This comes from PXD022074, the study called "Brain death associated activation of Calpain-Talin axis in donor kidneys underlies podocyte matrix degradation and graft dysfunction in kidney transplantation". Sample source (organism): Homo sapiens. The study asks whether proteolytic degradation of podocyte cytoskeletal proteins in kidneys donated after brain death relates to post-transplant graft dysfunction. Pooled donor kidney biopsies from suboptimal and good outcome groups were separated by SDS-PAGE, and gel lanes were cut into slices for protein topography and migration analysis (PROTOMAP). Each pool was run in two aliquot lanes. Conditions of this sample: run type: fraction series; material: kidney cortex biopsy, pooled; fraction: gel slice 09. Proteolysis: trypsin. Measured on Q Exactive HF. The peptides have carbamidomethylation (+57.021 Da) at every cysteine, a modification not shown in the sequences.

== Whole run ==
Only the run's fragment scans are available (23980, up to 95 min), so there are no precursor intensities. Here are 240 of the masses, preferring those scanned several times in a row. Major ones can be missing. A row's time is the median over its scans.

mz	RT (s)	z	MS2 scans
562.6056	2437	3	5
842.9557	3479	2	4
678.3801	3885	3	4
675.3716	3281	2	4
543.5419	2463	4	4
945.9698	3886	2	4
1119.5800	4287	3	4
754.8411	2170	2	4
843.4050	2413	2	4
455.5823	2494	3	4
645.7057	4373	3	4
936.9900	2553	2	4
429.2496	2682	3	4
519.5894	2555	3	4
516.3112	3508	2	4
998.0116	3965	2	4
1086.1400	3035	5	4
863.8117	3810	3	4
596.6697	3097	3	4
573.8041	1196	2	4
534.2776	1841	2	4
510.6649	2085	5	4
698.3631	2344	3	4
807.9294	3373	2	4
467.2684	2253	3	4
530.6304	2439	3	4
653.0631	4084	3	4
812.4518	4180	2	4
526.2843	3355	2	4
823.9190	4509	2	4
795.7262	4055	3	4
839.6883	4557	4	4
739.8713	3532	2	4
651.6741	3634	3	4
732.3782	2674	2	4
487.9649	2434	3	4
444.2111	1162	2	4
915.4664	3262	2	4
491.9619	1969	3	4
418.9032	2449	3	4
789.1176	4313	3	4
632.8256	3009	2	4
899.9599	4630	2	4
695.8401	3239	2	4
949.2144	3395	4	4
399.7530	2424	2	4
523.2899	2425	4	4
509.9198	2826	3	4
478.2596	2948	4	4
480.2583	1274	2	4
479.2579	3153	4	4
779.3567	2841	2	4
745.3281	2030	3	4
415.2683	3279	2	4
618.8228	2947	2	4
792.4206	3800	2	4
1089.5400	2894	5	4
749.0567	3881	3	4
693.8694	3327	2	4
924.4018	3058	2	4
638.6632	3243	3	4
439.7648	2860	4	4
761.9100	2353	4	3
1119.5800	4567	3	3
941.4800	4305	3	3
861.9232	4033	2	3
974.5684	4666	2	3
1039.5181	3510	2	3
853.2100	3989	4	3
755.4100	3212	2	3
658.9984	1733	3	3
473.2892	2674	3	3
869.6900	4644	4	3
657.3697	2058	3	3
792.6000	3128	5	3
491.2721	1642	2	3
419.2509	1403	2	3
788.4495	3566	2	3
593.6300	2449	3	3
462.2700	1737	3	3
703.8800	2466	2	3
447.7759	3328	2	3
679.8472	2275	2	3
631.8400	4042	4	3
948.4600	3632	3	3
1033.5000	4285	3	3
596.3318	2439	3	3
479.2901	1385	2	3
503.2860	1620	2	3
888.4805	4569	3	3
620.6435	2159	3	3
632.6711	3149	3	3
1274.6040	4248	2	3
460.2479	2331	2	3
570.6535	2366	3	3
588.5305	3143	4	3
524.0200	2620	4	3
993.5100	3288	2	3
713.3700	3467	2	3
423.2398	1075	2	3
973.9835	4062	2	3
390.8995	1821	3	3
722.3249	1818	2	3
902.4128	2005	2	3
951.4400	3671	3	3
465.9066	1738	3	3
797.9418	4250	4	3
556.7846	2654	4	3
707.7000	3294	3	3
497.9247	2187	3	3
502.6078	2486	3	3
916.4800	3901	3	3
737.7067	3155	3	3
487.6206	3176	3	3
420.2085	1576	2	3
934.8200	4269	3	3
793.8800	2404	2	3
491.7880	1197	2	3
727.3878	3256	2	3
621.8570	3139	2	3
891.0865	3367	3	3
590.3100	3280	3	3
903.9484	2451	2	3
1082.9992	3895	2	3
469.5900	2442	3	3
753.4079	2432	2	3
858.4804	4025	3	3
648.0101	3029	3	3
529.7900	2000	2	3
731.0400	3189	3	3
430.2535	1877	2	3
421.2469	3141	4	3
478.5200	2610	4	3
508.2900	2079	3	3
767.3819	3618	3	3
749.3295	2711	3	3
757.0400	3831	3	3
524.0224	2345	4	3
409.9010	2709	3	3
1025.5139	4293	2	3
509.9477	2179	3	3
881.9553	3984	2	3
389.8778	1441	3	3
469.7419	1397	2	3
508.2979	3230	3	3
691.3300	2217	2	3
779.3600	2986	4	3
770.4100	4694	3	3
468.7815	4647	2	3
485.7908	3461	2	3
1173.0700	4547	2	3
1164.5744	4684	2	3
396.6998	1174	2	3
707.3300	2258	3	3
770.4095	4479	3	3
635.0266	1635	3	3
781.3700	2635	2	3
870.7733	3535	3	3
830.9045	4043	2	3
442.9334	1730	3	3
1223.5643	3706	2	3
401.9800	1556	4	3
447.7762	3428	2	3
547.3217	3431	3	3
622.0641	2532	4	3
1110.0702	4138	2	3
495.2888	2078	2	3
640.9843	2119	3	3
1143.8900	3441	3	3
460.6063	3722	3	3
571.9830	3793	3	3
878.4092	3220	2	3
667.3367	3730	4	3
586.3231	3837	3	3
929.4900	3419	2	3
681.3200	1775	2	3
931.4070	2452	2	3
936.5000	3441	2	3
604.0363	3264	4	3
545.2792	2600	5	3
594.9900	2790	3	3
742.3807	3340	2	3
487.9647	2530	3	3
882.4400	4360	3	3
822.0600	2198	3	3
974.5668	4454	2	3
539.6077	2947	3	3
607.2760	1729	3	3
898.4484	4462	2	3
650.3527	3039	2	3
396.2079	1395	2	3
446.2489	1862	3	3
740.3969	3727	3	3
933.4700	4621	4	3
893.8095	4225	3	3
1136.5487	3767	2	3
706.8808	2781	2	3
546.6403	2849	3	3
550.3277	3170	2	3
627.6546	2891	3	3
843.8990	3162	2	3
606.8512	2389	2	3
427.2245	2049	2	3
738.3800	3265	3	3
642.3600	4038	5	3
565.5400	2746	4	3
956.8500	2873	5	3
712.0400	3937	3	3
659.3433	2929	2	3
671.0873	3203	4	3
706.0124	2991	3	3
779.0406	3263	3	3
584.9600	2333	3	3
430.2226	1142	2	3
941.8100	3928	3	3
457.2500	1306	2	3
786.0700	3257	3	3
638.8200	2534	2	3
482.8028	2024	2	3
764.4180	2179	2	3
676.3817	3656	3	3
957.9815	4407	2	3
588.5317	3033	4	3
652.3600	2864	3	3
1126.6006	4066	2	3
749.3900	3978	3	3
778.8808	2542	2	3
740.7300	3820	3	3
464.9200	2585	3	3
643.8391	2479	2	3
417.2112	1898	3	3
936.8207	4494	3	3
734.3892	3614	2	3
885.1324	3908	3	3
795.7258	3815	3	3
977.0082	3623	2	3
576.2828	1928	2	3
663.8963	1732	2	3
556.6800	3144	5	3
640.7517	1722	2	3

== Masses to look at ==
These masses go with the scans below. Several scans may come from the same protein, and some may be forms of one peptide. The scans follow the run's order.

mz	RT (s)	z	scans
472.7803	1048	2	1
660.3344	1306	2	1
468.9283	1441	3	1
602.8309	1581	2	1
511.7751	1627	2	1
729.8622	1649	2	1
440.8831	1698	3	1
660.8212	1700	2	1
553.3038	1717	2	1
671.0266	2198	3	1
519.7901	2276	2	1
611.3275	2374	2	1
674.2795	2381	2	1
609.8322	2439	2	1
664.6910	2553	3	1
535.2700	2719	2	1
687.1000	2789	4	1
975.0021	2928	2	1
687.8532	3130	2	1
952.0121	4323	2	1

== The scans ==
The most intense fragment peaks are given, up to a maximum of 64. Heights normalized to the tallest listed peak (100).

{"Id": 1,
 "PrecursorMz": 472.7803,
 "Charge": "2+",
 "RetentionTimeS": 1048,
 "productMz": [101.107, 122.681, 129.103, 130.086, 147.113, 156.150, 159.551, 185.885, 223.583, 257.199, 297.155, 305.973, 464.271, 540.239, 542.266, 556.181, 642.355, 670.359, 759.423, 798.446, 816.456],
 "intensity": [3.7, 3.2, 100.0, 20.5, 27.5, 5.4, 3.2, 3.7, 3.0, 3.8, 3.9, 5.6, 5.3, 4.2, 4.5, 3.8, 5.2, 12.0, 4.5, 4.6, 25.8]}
Fragment matches: y1 at 147.113, y6 at 759.423, y7 at 816.456, b6 at 670.359, b7 at 798.446, y1-H2O at 129.103, y1-NH3 at 130.086, y2-H2O at 257.199, b3-NH3 at 297.155, b5-NH3 at 540.239, a1 at 101.107, a6 at 642.355, precursor-NH3^2 at 464.271
Plausible peptides:
1. KGQENLKK 99%

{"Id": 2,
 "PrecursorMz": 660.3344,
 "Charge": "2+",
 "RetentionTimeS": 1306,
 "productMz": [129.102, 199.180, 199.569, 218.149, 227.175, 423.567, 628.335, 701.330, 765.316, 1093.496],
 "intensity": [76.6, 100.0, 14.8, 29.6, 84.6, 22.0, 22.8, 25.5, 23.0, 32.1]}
Fragment matches: y2 at 218.149, y7 at 765.316, y10 at 1093.496, b2 at 227.175, y1-H2O at 129.102, a2 at 199.180, precursor-CH4SO^2 at 628.335
Plausible peptides:
1. LLAEKGDM[Oxidation]NNAK 90%

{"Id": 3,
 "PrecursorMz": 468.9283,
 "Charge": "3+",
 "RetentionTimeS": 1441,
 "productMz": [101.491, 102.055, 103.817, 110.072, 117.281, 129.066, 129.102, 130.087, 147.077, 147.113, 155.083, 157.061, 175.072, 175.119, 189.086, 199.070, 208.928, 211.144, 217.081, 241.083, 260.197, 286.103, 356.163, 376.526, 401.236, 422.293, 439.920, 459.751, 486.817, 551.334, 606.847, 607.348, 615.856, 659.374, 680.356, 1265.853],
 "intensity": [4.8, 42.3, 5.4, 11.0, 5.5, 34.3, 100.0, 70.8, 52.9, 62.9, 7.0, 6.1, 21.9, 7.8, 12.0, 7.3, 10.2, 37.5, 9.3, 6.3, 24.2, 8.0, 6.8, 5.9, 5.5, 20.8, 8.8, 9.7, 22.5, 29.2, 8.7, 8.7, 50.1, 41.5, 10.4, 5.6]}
Fragment matches: y1 at 147.113, y2 at 260.197, y7^2 at 422.293, y8^2 at 486.817, y9^2 at 551.334, y10^2 at 615.856, y11^2 at 659.374, y11^3 at 439.920, b2 at 175.072, y1-H2O at 129.102, y1-NH3 at 130.087, y10-H2O^2 at 606.847, y10-NH3^2 at 607.348, b2-H2O at 157.061, b3-H2O at 286.103, a2 at 147.077, int. SE-CO at 189.086, int. SE-H2O at 199.070, int. SE at 217.081, immonium E at 102.055
Plausible peptides:
1. SSEEEKRVTVIK 99%

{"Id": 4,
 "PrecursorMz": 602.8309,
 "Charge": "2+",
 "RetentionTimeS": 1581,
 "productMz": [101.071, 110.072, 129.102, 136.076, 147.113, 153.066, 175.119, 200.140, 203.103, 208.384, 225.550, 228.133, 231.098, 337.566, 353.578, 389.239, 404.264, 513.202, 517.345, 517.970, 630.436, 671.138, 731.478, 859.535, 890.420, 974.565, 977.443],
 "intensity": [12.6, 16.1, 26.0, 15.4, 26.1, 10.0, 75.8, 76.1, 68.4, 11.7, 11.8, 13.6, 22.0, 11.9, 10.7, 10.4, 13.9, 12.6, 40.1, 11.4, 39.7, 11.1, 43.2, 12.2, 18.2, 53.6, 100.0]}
Fragment matches: y1 at 175.119, y3 at 404.264, y4 at 517.345, y5 at 630.436, y6 at 731.478, y7 at 859.535, y8 at 974.565, b2 at 231.098, a2 at 203.103, immonium Q at 101.071
Plausible peptides:
1. TEDQTLITKR 99%

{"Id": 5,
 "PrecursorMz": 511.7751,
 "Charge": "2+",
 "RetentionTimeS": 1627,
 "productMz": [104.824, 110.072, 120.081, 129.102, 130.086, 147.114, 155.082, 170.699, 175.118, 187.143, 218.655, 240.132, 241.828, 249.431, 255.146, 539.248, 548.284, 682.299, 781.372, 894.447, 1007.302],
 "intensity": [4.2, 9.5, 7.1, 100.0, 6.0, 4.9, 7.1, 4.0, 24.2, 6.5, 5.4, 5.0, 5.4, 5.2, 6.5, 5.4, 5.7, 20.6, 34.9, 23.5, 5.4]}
Fragment matches: y1 at 175.118, y5 at 682.299, y6 at 781.372, y7 at 894.447, y2-NH3 at 255.146
Plausible peptides:
1. KLVSYCPR 99%

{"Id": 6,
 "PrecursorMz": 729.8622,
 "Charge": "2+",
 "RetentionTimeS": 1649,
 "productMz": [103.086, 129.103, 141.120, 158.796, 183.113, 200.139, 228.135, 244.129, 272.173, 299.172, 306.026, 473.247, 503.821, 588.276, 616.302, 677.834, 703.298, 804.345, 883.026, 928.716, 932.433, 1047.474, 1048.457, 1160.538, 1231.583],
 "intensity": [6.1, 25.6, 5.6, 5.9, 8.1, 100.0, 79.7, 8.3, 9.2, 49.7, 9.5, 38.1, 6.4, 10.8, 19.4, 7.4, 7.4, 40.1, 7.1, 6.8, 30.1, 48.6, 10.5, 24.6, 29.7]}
Fragment matches: y2 at 272.173, y4 at 473.247, y5 at 588.276, y6 at 703.298, y7 at 804.345, y8 at 932.433, y9 at 1047.474, y10 at 1160.538, y11 at 1231.583, y11^2 at 616.302, b2 at 228.135, b3 at 299.172, a2 at 200.139, int. DK at 244.129
Plausible peptides:
1. NIALDKTDDSNPR 99%

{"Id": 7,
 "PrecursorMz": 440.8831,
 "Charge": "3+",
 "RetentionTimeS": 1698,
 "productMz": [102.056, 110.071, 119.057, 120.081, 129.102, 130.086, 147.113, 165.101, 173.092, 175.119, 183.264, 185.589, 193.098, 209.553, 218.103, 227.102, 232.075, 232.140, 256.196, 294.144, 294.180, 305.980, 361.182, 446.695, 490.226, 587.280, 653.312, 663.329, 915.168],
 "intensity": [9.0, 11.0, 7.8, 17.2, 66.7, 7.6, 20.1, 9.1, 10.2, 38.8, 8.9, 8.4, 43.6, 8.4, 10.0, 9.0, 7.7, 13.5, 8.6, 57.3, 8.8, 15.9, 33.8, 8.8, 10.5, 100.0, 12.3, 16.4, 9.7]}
Fragment matches: y1 at 175.119, y2 at 232.140, y3 at 361.182, y4 at 490.226, y5 at 587.280, y5^2 at 294.144, b6 at 663.329, int. PE at 227.102, immonium E at 102.056, immonium F at 120.081
Plausible peptides:
1. KVAFCGAPEEGR 99%

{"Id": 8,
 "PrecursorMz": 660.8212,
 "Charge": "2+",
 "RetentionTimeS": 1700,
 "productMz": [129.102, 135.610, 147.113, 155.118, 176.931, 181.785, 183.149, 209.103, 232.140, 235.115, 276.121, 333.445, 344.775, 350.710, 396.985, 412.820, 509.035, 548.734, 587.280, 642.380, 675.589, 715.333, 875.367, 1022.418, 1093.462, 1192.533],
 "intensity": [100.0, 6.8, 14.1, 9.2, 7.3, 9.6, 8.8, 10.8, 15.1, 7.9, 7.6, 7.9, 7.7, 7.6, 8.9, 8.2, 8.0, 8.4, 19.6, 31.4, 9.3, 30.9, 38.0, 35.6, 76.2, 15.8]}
Fragment matches: y2 at 232.140, y5 at 587.280, y7 at 715.333, y8 at 875.367, y9 at 1022.418, y10 at 1093.462, y11 at 1192.533
Plausible peptides:
1. KVAFCGAPEEGR 99%

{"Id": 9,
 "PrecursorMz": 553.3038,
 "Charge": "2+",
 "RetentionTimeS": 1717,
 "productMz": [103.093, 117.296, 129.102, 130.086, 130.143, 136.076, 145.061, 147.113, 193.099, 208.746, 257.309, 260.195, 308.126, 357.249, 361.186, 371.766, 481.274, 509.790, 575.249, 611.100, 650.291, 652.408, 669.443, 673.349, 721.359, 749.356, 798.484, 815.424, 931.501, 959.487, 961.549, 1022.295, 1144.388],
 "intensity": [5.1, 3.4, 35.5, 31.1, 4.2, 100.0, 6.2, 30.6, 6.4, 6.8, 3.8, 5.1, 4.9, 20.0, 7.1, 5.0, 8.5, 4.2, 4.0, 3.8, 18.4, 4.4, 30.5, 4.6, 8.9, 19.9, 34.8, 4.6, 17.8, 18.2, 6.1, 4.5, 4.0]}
Fragment matches: y1 at 147.113, y2 at 260.195, y3 at 357.249, y6 at 669.443, y7 at 798.484, y8 at 961.549, y8^2 at 481.274, y9^2 at 509.790, b2 at 145.061, b3 at 308.126, b6 at 650.291, b7 at 749.356, b9 at 959.487, y1-H2O at 129.102, y1-NH3 at 130.086, y6-NH3 at 652.408, a7 at 721.359, a9 at 931.501, immonium Y at 136.076
Plausible peptides:
1. SGYEGRVPLK 99%

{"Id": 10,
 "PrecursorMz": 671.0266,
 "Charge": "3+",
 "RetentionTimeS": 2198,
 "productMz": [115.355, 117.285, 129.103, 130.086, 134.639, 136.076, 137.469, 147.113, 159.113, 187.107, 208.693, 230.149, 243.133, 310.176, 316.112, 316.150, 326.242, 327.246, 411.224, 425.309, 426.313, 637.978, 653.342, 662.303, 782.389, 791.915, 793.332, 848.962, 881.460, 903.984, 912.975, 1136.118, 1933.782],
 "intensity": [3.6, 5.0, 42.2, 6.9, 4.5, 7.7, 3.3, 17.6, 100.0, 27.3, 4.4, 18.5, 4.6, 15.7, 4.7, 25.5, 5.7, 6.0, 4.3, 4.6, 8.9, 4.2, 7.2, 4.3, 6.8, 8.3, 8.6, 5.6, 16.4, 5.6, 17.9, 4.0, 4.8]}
Fragment matches: y1 at 147.113, y2 at 310.176, y3 at 411.224, y5 at 653.342, y6 at 782.389, y7 at 881.460, y13^2 at 791.915, y15^2 at 912.975, b2 at 187.107, b3 at 316.150, y1-H2O at 129.103, y1-NH3 at 130.086, y15-H2O^2 at 903.984, a2 at 159.113, int. TK at 230.149, int. EI at 243.133, immonium Y at 136.076
Plausible peptides:
1. SVEITKQDTKVELETYK 99%

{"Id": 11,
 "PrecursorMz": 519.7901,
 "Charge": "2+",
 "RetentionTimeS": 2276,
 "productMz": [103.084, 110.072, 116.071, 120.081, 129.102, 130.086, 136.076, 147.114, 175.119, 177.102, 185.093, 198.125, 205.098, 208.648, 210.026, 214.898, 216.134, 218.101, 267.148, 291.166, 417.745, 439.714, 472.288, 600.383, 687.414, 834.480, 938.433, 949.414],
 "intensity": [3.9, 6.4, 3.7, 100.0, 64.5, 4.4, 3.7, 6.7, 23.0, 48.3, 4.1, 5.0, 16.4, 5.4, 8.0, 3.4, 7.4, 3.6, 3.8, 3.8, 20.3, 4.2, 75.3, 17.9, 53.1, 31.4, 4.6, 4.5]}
Fragment matches: y1 at 175.119, y4 at 472.288, y5 at 600.383, y6 at 687.414, y7 at 834.480, y7^2 at 417.745, b2 at 205.098, a2 at 177.102, int. PS at 185.093, int. SK-H2O at 198.125, int. SK at 216.134, immonium F at 120.081
Plausible peptides:
1. GFFSKPSLR 99%

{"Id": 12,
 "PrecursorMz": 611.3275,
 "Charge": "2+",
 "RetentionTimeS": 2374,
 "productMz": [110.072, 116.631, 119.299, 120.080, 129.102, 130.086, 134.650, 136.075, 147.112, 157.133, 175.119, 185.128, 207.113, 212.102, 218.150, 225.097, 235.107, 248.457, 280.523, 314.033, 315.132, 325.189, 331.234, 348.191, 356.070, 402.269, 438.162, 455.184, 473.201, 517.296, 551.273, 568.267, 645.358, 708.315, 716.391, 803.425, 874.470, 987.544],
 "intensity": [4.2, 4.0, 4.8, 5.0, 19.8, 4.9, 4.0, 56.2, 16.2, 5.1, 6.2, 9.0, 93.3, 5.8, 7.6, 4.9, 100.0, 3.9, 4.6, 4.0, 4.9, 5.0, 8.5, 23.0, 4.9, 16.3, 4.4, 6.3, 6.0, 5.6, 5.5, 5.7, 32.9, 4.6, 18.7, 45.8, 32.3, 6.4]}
Fragment matches: y1 at 147.112, y2 at 218.150, y3 at 331.234, y4 at 402.269, y5 at 517.296, y7 at 645.358, y8 at 716.391, y9 at 803.425, y10 at 874.470, y11 at 987.544, b2 at 235.107, b3 at 348.191, y1-H2O at 129.102, y1-NH3 at 130.086, a2 at 207.113, int. IA-CO at 157.133, int. IA at 185.128, int. AGAD at 315.132, immonium Y at 136.075
Plausible peptides:
1. AYIASAGADALAK 99%

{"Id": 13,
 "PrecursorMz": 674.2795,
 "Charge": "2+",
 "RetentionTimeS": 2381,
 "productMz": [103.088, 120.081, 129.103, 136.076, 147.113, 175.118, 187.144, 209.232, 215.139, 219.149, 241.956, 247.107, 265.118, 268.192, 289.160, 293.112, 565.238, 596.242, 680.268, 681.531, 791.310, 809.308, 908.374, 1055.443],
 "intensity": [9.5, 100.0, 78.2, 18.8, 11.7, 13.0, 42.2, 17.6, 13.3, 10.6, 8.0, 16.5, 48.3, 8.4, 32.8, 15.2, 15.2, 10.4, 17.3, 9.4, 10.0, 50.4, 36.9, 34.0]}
Fragment matches: y1 at 175.118, y4 at 565.238, y5 at 680.268, y6 at 809.308, y7 at 908.374, y8 at 1055.443, b2 at 293.112, a2 at 265.118, immonium F at 120.081, immonium Y at 136.076
Plausible peptides:
1. EYFVEDTECR 99%

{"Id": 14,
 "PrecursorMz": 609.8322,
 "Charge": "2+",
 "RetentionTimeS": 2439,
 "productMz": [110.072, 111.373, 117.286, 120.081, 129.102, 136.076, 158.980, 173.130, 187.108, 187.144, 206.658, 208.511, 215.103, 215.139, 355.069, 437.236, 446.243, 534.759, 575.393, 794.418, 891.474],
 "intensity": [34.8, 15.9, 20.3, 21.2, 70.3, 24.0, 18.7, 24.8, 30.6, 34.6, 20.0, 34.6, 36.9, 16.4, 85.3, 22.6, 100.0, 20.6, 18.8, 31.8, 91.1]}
Fragment matches: y8 at 794.418, y9 at 891.474, y9^2 at 446.243, b2 at 215.103, y1-H2O at 129.102, y9-H2O^2 at 437.236, a2 at 187.108, int. TL-CO at 187.144, int. TL at 215.139
Plausible peptides:
1. VDLPGSSTTLTK 90%

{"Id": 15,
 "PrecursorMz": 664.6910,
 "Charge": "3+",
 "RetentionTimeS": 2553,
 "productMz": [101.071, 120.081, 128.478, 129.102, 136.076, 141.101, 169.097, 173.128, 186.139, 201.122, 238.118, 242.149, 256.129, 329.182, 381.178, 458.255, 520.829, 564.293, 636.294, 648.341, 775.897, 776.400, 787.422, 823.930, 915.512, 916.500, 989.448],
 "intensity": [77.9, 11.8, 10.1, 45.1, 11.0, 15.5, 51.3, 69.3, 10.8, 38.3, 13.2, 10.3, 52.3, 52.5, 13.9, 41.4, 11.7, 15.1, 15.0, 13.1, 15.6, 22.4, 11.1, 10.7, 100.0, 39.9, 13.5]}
Fragment matches: y8 at 915.512, y8^2 at 458.255, y10^2 at 564.293, y12^2 at 648.341, y15^2 at 775.897, b2 at 201.122, b3 at 329.182, y1-H2O at 129.102, y16-NH3^2 at 823.930, a2 at 173.128, int. PA-CO at 141.101, int. PA at 169.097, int. PAS-H2O at 238.118, int. LQ at 242.149, int. PAS at 256.129, int. PAPD at 381.178, immonium Q at 101.071, immonium Y at 136.076, y15^2+i at 776.400
Plausible peptides:
1. SLQLPASPAPDPSPRPAYK 90%

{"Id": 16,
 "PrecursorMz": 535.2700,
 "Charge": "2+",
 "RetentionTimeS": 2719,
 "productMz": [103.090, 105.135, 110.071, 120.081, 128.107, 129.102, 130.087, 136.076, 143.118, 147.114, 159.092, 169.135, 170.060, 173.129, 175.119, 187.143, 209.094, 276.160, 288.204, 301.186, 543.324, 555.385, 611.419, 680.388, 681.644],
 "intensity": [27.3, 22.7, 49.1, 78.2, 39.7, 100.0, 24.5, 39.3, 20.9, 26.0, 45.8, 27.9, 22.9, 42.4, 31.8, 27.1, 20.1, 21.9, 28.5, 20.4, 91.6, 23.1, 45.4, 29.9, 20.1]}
Fragment matches: -
Plausible peptides: no peptide assigned

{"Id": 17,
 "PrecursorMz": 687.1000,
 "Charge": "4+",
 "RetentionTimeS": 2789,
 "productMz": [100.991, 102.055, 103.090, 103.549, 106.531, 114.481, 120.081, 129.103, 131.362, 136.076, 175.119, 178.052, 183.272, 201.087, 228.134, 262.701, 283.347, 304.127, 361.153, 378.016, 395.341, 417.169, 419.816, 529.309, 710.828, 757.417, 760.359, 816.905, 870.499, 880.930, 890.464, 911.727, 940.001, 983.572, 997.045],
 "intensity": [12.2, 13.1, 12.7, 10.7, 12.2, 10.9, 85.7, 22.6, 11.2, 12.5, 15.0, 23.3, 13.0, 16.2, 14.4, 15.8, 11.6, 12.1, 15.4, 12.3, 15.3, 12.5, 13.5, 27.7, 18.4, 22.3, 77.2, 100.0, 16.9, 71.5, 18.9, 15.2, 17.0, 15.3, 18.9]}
Fragment matches: -
Plausible peptides: not identified

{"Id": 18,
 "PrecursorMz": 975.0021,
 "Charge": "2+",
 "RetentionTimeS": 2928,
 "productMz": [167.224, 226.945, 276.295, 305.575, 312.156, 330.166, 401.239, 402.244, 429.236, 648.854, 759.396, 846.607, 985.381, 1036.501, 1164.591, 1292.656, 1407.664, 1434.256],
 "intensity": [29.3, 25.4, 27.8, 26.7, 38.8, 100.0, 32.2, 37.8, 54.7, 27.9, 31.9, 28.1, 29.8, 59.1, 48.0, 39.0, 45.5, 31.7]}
Fragment matches: y3 at 402.244, y6 at 759.396, y8 at 1036.501, y9 at 1164.591, y10 at 1292.656, y11 at 1407.664, b3 at 330.166, b4 at 429.236, b3-H2O at 312.156, a4 at 401.239
Plausible peptides:
1. ITDVLDQKNYVEELNR 99%

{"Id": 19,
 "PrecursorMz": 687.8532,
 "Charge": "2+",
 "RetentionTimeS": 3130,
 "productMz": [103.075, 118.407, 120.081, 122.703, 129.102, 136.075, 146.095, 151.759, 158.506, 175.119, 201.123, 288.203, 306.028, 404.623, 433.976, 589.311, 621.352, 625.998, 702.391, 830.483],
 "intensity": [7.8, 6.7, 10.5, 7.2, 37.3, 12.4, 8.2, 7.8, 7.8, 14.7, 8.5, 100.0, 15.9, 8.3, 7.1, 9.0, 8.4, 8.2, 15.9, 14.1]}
Fragment matches: y1 at 175.119, y2 at 288.203, y4 at 589.311, y5 at 702.391, y6 at 830.483, int. SL at 201.123
Plausible peptides:
1. GGDDSLKLWDIR 90%

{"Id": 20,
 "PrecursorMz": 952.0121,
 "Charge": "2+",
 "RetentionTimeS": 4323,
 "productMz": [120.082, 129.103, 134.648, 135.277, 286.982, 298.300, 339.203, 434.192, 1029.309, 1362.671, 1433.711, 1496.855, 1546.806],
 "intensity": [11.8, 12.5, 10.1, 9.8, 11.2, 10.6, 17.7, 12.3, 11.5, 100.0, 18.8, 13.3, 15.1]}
Fragment matches: y11 at 1362.671, y12 at 1433.711, y13 at 1546.806, b4-H2O at 339.203, a2 at 129.103, immonium F at 120.082
Plausible peptides:
1. VGSIIAPYFVYLGAYNR 60%

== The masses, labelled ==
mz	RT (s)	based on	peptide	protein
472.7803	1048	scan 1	KGQENLKK	STRN3 (or a close relative)
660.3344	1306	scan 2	LLAEKGDM[Oxidation]NNAK	CSTF3
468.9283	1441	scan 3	SSEEEKRVTVIK	SORBS2
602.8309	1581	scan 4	TEDQTLITKR	CSTF3
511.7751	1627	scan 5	KLVSYCPR	GGCX
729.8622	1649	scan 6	NIALDKTDDSNPR	WDR70
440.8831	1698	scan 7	KVAFCGAPEEGR	ALDH16A1
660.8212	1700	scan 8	KVAFCGAPEEGR	ALDH16A1
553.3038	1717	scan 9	SGYEGRVPLK	P3H2
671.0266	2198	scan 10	SVEITKQDTKVELETYK	RUFY1
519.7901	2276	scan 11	GFFSKPSLR	VPS52
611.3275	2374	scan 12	AYIASAGADALAK	STRN3
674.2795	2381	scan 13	EYFVEDTECR	P3H2
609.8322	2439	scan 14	VDLPGSSTTLTK	SORBS2
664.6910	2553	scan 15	SLQLPASPAPDPSPRPAYK	PLEKHA6
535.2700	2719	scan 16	unknown	-
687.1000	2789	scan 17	unknown	-
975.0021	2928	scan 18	ITDVLDQKNYVEELNR	RUFY1
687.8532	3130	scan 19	GGDDSLKLWDIR	WDR70
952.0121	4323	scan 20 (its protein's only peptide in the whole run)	VGSIIAPYFVYLGAYNR (uncertain)	SLC22A4, if the peptide is right (rests on one peptide)

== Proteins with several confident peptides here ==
- Scans 1 and 12: 2 peptides of Striatin-3 (STRN3, Q13033). These scans cover residues 105-112 and 782-794 of its 797 residues. 1 of the peptides could also come from a close relative.
- Scans 2 and 4: 2 peptides of Cleavage stimulation factor subunit 3 (CSTF3, Q12996). These scans cover residues 266-275 and 307-318 of its 717 residues.
- Scans 3 and 14: 2 peptides of Sorbin and SH3 domain-containing protein 2 (SORBS2, O94875). These scans cover residues 57-68 and 282-293 of its 1100 residues.
- Scans 6 and 19: 2 peptides of WD repeat-containing protein 70 (WDR70, Q9NW82). These scans cover residues 397-408 and 591-603 of its 654 residues.
- Scans 9 and 13: 2 peptides of Prolyl 3-hydroxylase 2 (P3H2, Q8IVL5). These scans cover residues 239-248 and 517-526 of its 708 residues.
- Scans 10 and 18: 2 peptides of RUN and FYVE domain-containing protein 1 (RUFY1, Q96T51). These scans cover residues 301-316 and 374-390 of its 708 residues.